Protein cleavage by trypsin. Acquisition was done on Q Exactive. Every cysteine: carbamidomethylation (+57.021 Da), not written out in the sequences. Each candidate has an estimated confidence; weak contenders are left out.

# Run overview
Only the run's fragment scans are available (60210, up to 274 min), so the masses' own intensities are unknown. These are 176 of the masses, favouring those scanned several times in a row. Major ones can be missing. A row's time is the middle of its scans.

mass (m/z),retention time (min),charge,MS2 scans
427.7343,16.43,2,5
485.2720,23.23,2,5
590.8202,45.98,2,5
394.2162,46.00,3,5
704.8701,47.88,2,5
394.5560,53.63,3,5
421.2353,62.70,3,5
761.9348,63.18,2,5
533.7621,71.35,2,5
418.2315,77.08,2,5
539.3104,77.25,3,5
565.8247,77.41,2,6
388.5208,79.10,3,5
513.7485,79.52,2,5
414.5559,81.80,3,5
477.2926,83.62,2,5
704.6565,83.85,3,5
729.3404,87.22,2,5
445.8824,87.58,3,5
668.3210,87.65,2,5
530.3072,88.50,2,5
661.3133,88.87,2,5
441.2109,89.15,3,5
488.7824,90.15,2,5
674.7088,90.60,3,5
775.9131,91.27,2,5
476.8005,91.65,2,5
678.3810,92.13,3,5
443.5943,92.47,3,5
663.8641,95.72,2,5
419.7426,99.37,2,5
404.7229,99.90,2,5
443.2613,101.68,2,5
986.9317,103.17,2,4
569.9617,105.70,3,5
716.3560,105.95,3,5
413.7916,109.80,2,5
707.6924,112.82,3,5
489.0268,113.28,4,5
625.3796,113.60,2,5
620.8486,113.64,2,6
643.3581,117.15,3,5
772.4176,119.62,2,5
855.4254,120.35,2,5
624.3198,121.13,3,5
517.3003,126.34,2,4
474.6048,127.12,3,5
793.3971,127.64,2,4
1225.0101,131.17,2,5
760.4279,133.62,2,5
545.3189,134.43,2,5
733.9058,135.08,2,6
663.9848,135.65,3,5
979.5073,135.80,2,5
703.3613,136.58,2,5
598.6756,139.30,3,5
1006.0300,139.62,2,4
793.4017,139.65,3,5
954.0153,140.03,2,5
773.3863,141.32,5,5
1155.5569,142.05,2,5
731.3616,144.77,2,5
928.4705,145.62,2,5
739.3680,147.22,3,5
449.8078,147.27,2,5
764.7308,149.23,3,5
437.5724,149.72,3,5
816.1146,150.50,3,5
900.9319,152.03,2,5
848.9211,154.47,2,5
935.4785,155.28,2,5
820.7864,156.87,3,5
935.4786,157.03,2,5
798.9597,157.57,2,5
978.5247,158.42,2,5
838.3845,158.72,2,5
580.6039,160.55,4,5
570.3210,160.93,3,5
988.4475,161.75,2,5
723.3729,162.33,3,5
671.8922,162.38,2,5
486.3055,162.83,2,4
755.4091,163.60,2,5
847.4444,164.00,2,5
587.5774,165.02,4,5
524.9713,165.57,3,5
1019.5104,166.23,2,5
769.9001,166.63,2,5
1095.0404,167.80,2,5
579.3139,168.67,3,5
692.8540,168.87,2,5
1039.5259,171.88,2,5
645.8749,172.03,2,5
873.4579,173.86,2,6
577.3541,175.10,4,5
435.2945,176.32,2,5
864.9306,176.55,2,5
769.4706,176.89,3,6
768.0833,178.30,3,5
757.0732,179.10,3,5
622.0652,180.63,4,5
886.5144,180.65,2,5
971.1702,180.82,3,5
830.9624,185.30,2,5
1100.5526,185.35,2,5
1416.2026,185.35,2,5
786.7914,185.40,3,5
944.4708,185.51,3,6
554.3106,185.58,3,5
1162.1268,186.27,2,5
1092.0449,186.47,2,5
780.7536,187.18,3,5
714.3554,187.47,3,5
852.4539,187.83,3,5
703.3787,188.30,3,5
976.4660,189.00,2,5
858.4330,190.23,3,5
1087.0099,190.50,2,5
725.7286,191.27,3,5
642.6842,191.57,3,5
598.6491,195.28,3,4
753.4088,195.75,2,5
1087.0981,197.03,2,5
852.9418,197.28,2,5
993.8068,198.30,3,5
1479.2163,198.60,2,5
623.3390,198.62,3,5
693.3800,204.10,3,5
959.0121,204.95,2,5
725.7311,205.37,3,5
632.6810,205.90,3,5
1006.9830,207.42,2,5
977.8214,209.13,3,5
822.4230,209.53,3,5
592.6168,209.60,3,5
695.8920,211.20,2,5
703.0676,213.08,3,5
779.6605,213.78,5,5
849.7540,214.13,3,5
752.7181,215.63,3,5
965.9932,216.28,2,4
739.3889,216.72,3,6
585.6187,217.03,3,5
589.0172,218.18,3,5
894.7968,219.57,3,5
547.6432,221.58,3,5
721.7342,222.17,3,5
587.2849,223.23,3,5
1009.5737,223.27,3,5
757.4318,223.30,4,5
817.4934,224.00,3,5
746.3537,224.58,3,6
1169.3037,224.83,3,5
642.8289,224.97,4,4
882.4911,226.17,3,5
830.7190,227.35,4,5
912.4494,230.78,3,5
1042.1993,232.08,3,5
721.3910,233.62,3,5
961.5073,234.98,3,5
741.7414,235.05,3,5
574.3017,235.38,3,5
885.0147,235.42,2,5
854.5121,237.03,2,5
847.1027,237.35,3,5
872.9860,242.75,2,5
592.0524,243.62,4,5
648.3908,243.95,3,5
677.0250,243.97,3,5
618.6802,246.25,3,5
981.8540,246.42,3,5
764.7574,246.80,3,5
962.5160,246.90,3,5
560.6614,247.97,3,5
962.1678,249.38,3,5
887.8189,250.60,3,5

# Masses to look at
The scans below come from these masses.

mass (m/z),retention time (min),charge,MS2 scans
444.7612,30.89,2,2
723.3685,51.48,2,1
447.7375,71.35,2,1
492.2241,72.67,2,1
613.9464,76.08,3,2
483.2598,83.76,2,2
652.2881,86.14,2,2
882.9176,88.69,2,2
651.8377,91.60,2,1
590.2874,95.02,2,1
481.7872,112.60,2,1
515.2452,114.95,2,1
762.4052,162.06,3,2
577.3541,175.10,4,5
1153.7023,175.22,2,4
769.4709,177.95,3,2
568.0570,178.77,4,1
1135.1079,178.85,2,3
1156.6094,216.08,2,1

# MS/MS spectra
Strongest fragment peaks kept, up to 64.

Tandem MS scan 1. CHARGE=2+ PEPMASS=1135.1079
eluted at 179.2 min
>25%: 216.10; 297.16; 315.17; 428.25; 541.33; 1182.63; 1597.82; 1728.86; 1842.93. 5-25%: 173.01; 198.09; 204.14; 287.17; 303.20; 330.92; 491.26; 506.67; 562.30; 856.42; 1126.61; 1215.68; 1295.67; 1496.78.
Match: NTVIIMTSNLGAEHLLAGMVGK (99%)
Labelled peaks:
315.17  b3
428.25  b4
216.10  b2
297.16  b3-H2O
1182.63  y12
1597.82  y16
541.33  b5
1728.86  y17
562.30  y6
287.17  a3
491.26  y5
303.20  y3
1496.78  y15
204.14  y2
198.09  b2-H2O
1126.61  precursor-NH3(2+)
856.42  y17-NH3(2+)

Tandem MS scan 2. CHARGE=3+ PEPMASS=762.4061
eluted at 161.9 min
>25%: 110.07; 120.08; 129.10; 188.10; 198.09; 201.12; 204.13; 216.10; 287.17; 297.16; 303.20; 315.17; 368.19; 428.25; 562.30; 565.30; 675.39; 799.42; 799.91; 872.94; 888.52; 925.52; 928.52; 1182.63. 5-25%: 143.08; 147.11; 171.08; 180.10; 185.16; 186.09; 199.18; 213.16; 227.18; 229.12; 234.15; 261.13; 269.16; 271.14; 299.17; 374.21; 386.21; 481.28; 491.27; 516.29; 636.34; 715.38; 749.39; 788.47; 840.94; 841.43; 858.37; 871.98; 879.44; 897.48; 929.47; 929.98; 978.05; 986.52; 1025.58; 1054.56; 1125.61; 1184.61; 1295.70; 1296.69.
Against scan 1, this peptide measures about 16.00 Da heavier. Shared peaks include scan 1's b2, b3, b4, y2, y3, y5, y6 and y12.
Match: NTVIIM[+15.9949]TSNLGAEHLLAGMVGK (99%)
Labelled peaks:
216.10  b2
315.17  b3
297.16  b3-H2O
198.09  b2-H2O
1182.63  y12
204.13  y2
188.10  a2
201.12  internal TV
303.20  y3
129.10  y1-H2O
799.42  y16(2+)
287.17  a3
110.07  Imm-H
562.30  y6
428.25  b4
675.39  y7
925.52  y9
872.94  y17(2+)
147.11  y1
491.27  y5
185.16  internal VI-CO
213.16  internal VI
841.43  y17-CH4SO(2+) isotope
261.13  internal IM[+15.9949]
897.48  y18-CH4SO(2+)
1295.70  y13
1054.56  y10
1125.61  y11
788.47  y8
929.47  y18(2+)
199.18  internal II-CO
840.94  y17-CH4SO(2+)
1296.69  b13-CH4SO
227.18  internal II
374.21  internal IIM[+15.9949]

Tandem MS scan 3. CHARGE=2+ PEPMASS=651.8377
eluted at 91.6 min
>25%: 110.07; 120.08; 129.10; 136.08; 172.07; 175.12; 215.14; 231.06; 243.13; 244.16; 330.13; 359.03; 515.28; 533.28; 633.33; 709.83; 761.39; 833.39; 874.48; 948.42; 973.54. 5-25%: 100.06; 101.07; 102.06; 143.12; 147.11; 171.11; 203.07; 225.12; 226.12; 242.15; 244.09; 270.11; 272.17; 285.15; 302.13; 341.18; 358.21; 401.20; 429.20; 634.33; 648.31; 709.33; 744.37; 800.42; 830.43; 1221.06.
Match: DDVVIQFQNPK (99%)
Labelled peaks:
330.13  b3
874.48  y7
244.16  y2
231.06  b2
633.33  y5
129.10  y1-H2O
761.39  y6
120.08  Imm-F
973.54  y8
429.20  b4
147.11  y1
358.21  y3
302.13  a3
744.37  y6-NH3
341.18  y3-NH3
203.07  a2
101.07  Imm-Q
401.20  a4

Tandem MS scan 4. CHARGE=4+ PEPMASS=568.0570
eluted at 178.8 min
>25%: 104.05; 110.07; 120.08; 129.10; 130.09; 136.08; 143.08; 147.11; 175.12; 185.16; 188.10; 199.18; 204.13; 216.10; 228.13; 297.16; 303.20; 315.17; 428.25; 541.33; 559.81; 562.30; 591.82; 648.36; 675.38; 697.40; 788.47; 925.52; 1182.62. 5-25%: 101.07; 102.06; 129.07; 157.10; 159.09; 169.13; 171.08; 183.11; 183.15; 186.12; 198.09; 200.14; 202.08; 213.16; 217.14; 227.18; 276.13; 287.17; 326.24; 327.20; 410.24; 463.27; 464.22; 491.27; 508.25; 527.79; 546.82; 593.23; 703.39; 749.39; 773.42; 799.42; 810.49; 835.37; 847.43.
Same neutral mass as scan 1, at another charge and at about the same time. The peaks in common include that scan's b3, b4, b5, y2, y3, y5, y6 and y12.
Match: NTVIIMTSNLGAEHLLAGMVGK (99%)
Labelled peaks:
591.82  y12(2+)
204.13  y2
129.10  y1-H2O
315.17  b3
104.05  Imm-M
428.25  b4
675.38  y7
228.13  internal NL
216.10  b2
303.20  y3
562.30  y6
297.16  b3-H2O
110.07  Imm-H
185.16  internal VI-CO
788.47  y8
199.18  internal II-CO
147.11  y1
188.10  a2
648.36  y13(2+)
1182.62  y12
130.09  y1-NH3
541.33  b5
925.52  y9
491.27  y5
213.16  internal VI
186.12  y2-H2O
102.06  Imm-E
198.09  b2-H2O
227.18  internal II
157.10  internal VG
129.07  internal GA
202.08  internal SN
101.07  internal GA-CO
200.14  internal NL-CO
773.42  b7
527.79  y10(2+)
463.27  y9(2+)
287.17  a3
326.24  internal VII
799.42  y16(2+)
410.24  b4-H2O

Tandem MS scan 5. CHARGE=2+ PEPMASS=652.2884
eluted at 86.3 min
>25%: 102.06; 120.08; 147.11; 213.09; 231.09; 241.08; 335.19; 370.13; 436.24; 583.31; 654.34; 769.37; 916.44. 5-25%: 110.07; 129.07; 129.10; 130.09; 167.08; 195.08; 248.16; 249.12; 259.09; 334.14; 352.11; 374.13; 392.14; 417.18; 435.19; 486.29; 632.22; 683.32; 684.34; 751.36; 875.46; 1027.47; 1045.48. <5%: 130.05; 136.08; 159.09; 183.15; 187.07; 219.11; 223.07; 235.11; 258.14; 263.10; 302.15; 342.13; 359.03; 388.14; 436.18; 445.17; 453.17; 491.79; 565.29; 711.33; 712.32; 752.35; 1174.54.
Match: no confident match

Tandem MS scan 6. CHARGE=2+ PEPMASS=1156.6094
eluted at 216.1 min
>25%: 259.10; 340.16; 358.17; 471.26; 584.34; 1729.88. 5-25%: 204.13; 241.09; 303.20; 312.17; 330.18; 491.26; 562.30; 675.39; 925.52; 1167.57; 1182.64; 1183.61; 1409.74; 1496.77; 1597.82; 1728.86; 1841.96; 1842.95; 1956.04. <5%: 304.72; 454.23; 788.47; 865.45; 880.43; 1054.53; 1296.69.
Compared with scan 1, this peptide measures about 43.00 Da heavier. The peaks in common include that scan's y2, y3, y5, y6, y12, y15, y16 and y17. Moved by the same mass: scan 1's b2 to 259.10, b3 to 358.17, b4 to 471.26, b5 to 584.34.
Match: [+43.0058]-NTVIIMTSNLGAEHLLAGMVGK (90%)
Labelled peaks:
358.17  b3
471.26  b4
340.16  b3-H2O
259.10  b2
584.34  b5
1729.88  y17 isotope
241.09  b2-H2O
1182.64  y12
1728.86  y17
1597.82  y16
204.13  y2
1496.77  y15
491.26  y5
562.30  y6
925.52  y9
675.39  y7
1409.74  y14
1841.96  y18
303.20  y3
330.18  a3
788.47  y8
454.23  b4-NH3

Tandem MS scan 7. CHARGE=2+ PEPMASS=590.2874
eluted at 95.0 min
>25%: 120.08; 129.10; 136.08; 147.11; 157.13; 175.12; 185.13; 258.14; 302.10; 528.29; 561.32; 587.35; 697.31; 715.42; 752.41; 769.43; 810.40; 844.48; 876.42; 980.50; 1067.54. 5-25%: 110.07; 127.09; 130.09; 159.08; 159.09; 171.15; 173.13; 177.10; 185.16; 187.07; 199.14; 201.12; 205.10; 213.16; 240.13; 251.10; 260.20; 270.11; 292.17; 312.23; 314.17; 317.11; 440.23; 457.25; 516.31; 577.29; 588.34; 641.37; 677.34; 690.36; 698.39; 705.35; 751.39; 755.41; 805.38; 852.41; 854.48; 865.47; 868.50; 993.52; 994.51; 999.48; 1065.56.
Match: ADDYQALLDR (99%)
Labelled peaks:
136.08  Imm-Y
175.12  y1
587.35  y5
715.42  y6
302.10  b3
516.31  y4
187.07  b2
698.39  y6-NH3
159.08  a2
993.52  y8
Another precursor seems to contribute: ISGLIYEETR/2 at m/z 590.81, with b2 201.12, b3 258.14, y5 697.31, y6 810.40, y8 980.50, y9 1067.54

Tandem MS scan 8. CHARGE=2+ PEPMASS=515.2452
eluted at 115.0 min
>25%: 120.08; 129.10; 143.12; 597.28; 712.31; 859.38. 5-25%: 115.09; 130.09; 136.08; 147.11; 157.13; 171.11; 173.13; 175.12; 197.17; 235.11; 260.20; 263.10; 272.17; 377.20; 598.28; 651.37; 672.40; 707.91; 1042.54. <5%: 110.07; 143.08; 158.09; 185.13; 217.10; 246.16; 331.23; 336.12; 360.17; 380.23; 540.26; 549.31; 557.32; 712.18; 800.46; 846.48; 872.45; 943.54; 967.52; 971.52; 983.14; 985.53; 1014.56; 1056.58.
Match: GLFDGYMAR (99%)
Labelled peaks:
120.08  Imm-F
597.28  y5
143.12  a2
712.31  y6
859.38  y7
175.12  y1
171.11  b2
377.20  y3
136.08  Imm-Y
235.11  internal FD-CO
263.10  internal FD
246.16  y2
360.17  y3-NH3
540.26  y4
158.09  y1-NH3
336.12  internal DGY

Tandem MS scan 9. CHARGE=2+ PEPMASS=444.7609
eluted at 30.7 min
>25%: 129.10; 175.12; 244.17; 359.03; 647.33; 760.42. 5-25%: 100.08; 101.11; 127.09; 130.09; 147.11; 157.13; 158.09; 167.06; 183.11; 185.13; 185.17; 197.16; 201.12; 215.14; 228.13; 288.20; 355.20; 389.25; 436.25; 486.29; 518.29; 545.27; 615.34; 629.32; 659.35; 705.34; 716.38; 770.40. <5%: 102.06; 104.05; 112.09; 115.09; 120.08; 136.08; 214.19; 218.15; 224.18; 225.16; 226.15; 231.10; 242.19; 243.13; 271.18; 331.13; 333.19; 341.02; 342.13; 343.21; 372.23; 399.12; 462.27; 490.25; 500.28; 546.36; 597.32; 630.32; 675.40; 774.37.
Match: KLEETLR (50%) or KIEETLR (50%)
These differ only by I and L, which have the same mass.
Labelled peaks (best match):
647.33  y5
760.42  y6
175.12  y1
518.29  y4
629.32  y5-H2O
436.25  precursor-NH3(2+)
389.25  y3
101.11  a1
158.09  y1-NH3
215.14  internal TL
288.20  y2
243.13  internal LE
231.10  internal ET
225.16  b2-NH3
242.19  b2
102.06  Imm-E
630.32  y5-NH3
372.23  y3-NH3
224.18  b2-H2O
112.09  Imm-R-NH3
271.18  y2-NH3
500.28  y4-H2O
214.19  a2

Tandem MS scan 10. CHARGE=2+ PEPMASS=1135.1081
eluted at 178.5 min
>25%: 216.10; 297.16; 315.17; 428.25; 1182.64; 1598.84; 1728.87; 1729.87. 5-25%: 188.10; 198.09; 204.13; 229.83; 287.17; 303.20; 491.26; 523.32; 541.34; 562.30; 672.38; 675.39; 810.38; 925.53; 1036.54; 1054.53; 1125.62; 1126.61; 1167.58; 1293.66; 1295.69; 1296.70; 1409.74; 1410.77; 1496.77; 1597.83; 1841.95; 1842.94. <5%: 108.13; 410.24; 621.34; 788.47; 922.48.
The same precursor as scan 1. Shared peaks include scan 1's y2, y3, y5, y6, y12, y15, y16 and y17.
Match: NTVIIMTSNLGAEHLLAGMVGK (99%)
Labelled peaks:
315.17  b3
428.25  b4
1729.87  y17 isotope
297.16  b3-H2O
216.10  b2
1182.64  y12
1728.87  y17
1598.84  y16 isotope
1842.94  y18 isotope
541.34  b5
1597.83  y16
562.30  y6
1496.77  y15
1841.95  y18
204.13  y2
925.53  y9
675.39  y7
491.26  y5
1409.74  y14
287.17  a3
198.09  b2-H2O
303.20  y3
188.10  a2
1296.70  y13 isotope
1126.61  precursor-NH3(2+)
523.32  b5-H2O
1125.62  y11
1295.69  y13
672.38  b6
788.47  y8
410.24  b4-H2O

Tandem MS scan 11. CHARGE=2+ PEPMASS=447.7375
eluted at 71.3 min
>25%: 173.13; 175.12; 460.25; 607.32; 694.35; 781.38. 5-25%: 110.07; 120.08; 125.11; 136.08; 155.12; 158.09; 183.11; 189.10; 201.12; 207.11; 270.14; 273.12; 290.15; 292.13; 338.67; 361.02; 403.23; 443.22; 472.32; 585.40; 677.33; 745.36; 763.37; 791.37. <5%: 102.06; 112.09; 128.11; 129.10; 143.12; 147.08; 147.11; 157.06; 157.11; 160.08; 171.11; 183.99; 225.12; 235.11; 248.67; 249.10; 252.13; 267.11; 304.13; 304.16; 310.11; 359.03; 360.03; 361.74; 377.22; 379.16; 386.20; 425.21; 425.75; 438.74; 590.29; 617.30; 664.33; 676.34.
Match: LSSFGLDR (99%)
Labelled peaks:
781.38  y7
694.35  y6
460.25  y4
175.12  y1
607.32  y5
173.13  a2
207.11  internal SF-CO
120.08  Imm-F
201.12  b2
183.11  b2-H2O
270.14  b3-H2O
763.37  y7-H2O
273.12  y2-NH3
403.23  y3
443.22  y4-NH3
338.67  y6-H2O(2+)
292.13  internal SFG
158.09  y1-NH3
290.15  y2
676.34  y6-H2O
590.29  y5-NH3
386.20  y3-NH3
171.11  internal GL
235.11  internal SF
112.09  Imm-R-NH3
304.16  y5(2+)
379.16  internal SSFG
143.12  internal GL-CO
157.11  y1-H2O

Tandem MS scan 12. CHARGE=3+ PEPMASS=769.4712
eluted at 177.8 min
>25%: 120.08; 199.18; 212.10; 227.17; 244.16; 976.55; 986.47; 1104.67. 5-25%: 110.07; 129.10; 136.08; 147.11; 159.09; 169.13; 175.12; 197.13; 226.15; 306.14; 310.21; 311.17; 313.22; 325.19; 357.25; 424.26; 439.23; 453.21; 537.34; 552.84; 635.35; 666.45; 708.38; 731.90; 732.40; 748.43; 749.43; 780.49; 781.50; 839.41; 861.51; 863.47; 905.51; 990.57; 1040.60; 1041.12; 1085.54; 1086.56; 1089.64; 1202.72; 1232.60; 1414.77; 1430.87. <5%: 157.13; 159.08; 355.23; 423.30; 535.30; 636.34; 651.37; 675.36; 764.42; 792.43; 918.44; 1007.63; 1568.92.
Match: LLAGVTIAHGGVLPNINPVLLPK (99%)
Labelled peaks:
199.18  a2
244.16  y2
227.17  b2
1104.67  y10
212.10  internal PN
1089.64  b12
666.45  y6
129.10  y1-H2O
1202.72  b13
439.23  internal PNIN
310.21  internal VLP
357.25  y3
635.35  internal PNINPV
780.49  y7
325.19  internal LPN
424.26  internal VLPN
990.57  b11
537.34  b6-H2O
110.07  Imm-H
197.13  internal PV
311.17  internal NPV
226.15  y2-H2O
1040.60  y21(2+)
147.11  y1
169.13  internal PV-CO
552.84  y10(2+)
1430.87  y14
355.23  b4
423.30  internal PVLL
1007.63  y9

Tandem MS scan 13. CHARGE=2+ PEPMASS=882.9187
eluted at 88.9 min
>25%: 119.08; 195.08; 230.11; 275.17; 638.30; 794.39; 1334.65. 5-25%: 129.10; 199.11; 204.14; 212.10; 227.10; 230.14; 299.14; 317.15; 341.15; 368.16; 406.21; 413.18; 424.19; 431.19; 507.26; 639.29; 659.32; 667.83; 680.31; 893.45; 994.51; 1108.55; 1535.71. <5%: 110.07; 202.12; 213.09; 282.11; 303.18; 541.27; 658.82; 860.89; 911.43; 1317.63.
Match: TQSNPENTVGVMTMAGK (99%)
Labelled peaks:
230.11  b2
1334.65  y13
794.39  y8
638.30  y6
275.17  y3
204.14  y2
507.26  y5
413.18  b4-H2O
1108.55  y11
317.15  b3
406.21  y4
1535.71  y15
994.51  y10
893.45  y9
299.14  b3-H2O
341.15  internal NPE
667.83  y13(2+)
227.10  internal PE
659.32  y13-NH3(2+)
212.10  b2-H2O
199.11  internal PE-CO
431.19  b4
129.10  y1-H2O
1317.63  y13-NH3
658.82  y13-H2O(2+)
202.12  a2
213.09  b2-NH3

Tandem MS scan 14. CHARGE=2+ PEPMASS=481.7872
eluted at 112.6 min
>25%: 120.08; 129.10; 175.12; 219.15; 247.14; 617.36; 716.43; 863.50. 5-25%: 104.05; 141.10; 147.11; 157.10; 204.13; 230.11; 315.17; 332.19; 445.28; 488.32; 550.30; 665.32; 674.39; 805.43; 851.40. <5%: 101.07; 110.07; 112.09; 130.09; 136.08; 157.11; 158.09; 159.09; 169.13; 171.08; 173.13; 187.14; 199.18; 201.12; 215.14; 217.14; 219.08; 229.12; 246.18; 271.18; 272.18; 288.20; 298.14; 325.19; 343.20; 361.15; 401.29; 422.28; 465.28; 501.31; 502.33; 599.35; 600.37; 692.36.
Match: VFVESILR (99%)
Labelled peaks:
716.43  y6
120.08  Imm-F
219.15  a2
617.36  y5
247.14  b2
863.50  y7
175.12  y1
488.32  y4
201.12  internal SI
271.18  y2-NH3
229.12  internal VE
158.09  y1-NH3
288.20  y2
599.35  y5-H2O
401.29  y3
173.13  internal SI-CO
112.09  Imm-R-NH3
157.11  y1-H2O

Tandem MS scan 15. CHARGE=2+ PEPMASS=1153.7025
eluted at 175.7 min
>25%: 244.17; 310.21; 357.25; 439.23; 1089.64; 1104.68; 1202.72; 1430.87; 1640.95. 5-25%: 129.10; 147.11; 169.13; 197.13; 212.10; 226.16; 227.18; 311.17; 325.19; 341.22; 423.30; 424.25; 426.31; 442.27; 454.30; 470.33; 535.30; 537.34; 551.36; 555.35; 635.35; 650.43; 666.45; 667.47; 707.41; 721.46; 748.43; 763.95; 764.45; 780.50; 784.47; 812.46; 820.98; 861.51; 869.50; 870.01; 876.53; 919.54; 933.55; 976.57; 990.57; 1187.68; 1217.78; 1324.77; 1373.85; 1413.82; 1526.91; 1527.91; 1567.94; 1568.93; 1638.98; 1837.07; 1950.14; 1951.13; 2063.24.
The same neutral mass as scan 12, at another charge, but 2 min earlier. Recurring here: scan 12's b13, y1, y2, y3, y6, y7, y10 and y14.
Match: LLAGVTIAHGGVLPNINPVLLPK (99%)
Labelled peaks:
244.17  y2
1202.72  b13
1640.95  b17
439.23  internal PNIN
1089.64  b12
310.21  internal VLP
357.25  y3
1104.68  y10
1430.87  y14
876.53  b9
1568.93  y15 isotope
1527.91  b16 isotope
820.98  b17(2+)
212.10  internal PN
1526.91  b16
197.13  internal PV
666.45  y6
1567.94  y15
764.45  b16(2+) isotope
311.17  internal NPV
470.33  y4
1638.98  y16
1413.82  b15
169.13  internal PV-CO
537.34  b6-H2O
870.01  b18(2+) isotope
424.25  internal VLPN
226.16  y2-H2O
763.95  b16(2+)
147.11  y1
325.19  internal LPN
555.35  b6
869.50  b18(2+)
2063.24  b21
227.18  b2
933.55  b10
1951.13  b20 isotope
341.22  internal LAGV
423.30  internal PVLL
129.10  y1-H2O
707.41  b15(2+)
650.43  b7-H2O
990.57  b11
780.50  y7
426.31  a5
812.46  b17-NH3(2+)
454.30  b5
784.47  y15(2+)
1950.14  b20
1373.85  y13
1837.07  b19
635.35  internal PNINPV
721.46  b8-H2O

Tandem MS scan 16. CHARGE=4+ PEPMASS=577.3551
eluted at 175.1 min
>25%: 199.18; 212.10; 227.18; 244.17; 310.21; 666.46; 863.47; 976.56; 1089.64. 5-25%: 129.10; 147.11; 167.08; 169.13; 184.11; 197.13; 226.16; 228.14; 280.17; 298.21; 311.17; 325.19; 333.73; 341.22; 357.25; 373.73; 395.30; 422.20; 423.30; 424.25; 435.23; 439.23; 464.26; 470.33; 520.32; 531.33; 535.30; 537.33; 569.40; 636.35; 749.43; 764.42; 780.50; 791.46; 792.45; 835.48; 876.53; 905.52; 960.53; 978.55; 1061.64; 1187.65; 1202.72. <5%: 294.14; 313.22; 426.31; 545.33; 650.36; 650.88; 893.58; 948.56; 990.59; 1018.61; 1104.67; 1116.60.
The same neutral mass as scan 12, at another charge, but 3 min earlier. Recurring here: that scan's b12, b13, y1, y2, y3, y6, y7 and y10.
Match: LLAGVTIAHGGVLPNINPVLLPK (99%)
Labelled peaks:
199.18  a2
666.46  y6
212.10  internal PN
244.17  y2
227.18  b2
310.21  internal VLP
1089.64  b12
1202.72  b13
780.50  y7
197.13  internal PV
424.25  internal VLPN
333.73  y6(2+)
423.30  internal PVLL
357.25  y3
311.17  internal NPV
184.11  internal PN-CO
169.13  internal PV-CO
470.33  y4
129.10  y1-H2O
228.14  internal NI
325.19  internal LPN
439.23  internal PNIN
147.11  y1
298.21  b3
226.16  y2-H2O
1061.64  a12
876.53  b9
341.22  internal LAGV
569.40  y5
1104.67  y10
990.59  b11
893.58  y8
545.33  b12(2+)

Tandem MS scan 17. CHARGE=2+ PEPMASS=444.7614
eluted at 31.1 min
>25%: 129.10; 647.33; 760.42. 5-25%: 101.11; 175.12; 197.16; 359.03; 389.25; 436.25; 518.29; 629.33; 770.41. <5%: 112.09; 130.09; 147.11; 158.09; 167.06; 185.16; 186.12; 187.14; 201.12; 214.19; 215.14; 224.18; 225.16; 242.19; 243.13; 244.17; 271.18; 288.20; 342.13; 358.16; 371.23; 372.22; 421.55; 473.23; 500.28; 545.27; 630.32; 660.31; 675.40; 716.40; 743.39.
Match: KLEETLR (50%) or KIEETLR (50%)
These differ only by I and L, which have the same mass.
Labelled peaks (best match):
647.33  y5
760.42  y6
518.29  y4
175.12  y1
436.25  precursor-NH3(2+)
389.25  y3
629.33  y5-H2O
101.11  a1
214.19  a2
224.18  b2-H2O
158.09  y1-NH3
271.18  y2-NH3
242.19  b2
225.16  b2-NH3
372.22  y3-NH3
215.14  internal TL
473.23  internal LEET
288.20  y2
243.13  internal LE
500.28  y4-H2O
743.39  y6-NH3
371.23  b3
187.14  internal TL-CO
112.09  Imm-R-NH3

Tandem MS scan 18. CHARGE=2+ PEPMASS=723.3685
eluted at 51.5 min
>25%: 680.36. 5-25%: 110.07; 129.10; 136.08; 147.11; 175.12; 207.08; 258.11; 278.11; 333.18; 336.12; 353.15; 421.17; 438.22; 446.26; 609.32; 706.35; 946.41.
Match: no reliable match

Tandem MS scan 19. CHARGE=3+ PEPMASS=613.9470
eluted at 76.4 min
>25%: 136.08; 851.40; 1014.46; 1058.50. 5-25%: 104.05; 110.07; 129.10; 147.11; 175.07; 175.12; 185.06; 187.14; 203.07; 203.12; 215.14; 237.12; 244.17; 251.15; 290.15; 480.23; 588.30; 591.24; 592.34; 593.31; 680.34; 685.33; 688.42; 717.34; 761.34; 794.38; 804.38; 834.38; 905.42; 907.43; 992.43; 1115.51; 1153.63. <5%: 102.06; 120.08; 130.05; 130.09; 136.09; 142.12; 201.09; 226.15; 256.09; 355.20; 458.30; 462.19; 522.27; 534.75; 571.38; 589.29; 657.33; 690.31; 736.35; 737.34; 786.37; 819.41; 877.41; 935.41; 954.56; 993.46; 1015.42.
Match: IHGVDYYGMSETNEPK (99%)
Labelled peaks:
136.08  Imm-Y
804.38  y7
244.17  y2
110.07  Imm-H
104.05  Imm-M
685.33  b6
129.10  y1-H2O
905.42  b8
251.15  b2
588.30  y5
147.11  y1
992.43  y9
717.34  y6
355.20  y3-H2O
522.27  b5
102.06  Imm-E
130.09  y1-NH3
786.37  y7-H2O
935.41  y8
657.33  a6
226.15  y2-H2O

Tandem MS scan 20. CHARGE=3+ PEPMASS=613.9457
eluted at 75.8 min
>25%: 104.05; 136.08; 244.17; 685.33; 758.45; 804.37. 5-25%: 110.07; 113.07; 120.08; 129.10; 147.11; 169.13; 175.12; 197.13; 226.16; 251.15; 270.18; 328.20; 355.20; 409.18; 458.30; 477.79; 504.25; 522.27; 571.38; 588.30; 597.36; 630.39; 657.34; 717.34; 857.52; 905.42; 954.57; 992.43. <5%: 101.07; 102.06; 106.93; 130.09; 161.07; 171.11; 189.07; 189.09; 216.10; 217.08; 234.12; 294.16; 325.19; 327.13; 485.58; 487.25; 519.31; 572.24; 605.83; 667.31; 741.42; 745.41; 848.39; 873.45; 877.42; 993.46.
The same precursor as scan 19. The peaks in common include that scan's b6, b8, y1, y2, y5, y6, y7 and y9.
Match: IHGVDYYGMSETNEPK (99%)
Labelled peaks:
136.08  Imm-Y
804.37  y7
244.17  y2
104.05  Imm-M
685.33  b6
129.10  y1-H2O
905.42  b8
588.30  y5
110.07  Imm-H
251.15  b2
717.34  y6
992.43  y9
522.27  b5
657.34  a6
147.11  y1
409.18  internal HGVD
226.16  y2-H2O
355.20  y3-H2O
504.25  b5-H2O
189.09  internal SE-CO
487.25  y4
102.06  Imm-E
217.08  internal SE
877.42  a8
189.07  internal GM
667.31  b6-H2O
848.39  b7
161.07  internal GM-CO
294.16  internal HGV
216.10  internal TN
130.09  y1-NH3
327.13  internal YY

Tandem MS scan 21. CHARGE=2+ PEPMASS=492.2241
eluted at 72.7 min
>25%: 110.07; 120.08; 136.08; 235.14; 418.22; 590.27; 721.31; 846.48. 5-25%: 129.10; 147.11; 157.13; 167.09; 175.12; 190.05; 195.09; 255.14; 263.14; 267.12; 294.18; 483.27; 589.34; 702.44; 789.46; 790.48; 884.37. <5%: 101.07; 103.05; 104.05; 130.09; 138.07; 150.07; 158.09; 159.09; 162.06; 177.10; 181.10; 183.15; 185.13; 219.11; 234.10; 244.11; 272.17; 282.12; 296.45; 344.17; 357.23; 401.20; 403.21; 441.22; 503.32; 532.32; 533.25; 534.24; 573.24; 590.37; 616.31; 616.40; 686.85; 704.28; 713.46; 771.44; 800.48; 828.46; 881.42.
Match: VYMGDGWR (99%)
Labelled peaks:
721.31  y6
136.08  Imm-Y
235.14  a2
418.22  y3
590.27  y5
884.37  y7
175.12  y1
263.14  b2
104.05  Imm-M
573.24  y5-NH3
704.28  y6-NH3
158.09  y1-NH3
159.09  Imm-W
533.25  y4
244.11  internal GW
344.17  y2-NH3
Another precursor seems to contribute: HGSLGFLPR/2 at m/z 492.27, with b2 195.09, y2 272.17, b3 282.12, y4 532.32, y5 589.34, y7 789.46, y8 846.48

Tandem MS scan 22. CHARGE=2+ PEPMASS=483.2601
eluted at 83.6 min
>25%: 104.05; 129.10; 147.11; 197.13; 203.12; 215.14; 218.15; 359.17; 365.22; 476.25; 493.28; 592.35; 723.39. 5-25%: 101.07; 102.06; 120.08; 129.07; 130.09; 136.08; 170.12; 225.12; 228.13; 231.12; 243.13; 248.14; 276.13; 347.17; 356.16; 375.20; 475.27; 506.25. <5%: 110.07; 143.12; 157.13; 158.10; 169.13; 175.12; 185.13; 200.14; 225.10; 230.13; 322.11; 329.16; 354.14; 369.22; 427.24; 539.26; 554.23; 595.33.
Match: EIMVQFAK (99%)
Labelled peaks:
215.14  a2
104.05  Imm-M
723.39  y6
592.35  y5
365.22  y3
476.25  y4-NH3
493.28  y4
218.15  y2
359.17  internal MVQ
147.11  y1
129.10  y1-H2O
203.12  internal MV-CO
475.27  y4-H2O
228.13  internal VQ
356.16  b3-H2O
101.07  Imm-Q
130.09  y1-NH3
347.17  internal QFA
243.13  b2
375.20  internal VQF
102.06  a1
231.12  internal MV
248.14  internal QF-CO
276.13  internal QF
225.12  b2-H2O
506.25  internal MVQF
120.08  Imm-F
200.14  y2-H2O

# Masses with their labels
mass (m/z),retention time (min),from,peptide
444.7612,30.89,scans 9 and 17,KLEETLR (I or L uncertain)
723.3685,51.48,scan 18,unknown
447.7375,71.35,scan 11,LSSFGLDR
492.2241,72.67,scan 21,VYMGDGWR
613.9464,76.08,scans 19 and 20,IHGVDYYGMSETNEPK
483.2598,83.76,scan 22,EIMVQFAK
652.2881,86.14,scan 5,unknown
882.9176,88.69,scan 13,TQSNPENTVGVMTMAGK
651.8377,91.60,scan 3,DDVVIQFQNPK
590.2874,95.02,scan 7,ADDYQALLDR
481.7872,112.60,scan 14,VFVESILR
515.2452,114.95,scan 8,GLFDGYMAR
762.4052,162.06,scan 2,NTVIIM[+15.9949]TSNLGAEHLLAGMVGK
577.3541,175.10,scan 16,LLAGVTIAHGGVLPNINPVLLPK
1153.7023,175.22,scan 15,LLAGVTIAHGGVLPNINPVLLPK
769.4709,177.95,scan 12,LLAGVTIAHGGVLPNINPVLLPK
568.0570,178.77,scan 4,NTVIIMTSNLGAEHLLAGMVGK
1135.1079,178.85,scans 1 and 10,NTVIIMTSNLGAEHLLAGMVGK
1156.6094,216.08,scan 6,[+43.0058]-NTVIIMTSNLGAEHLLAGMVGK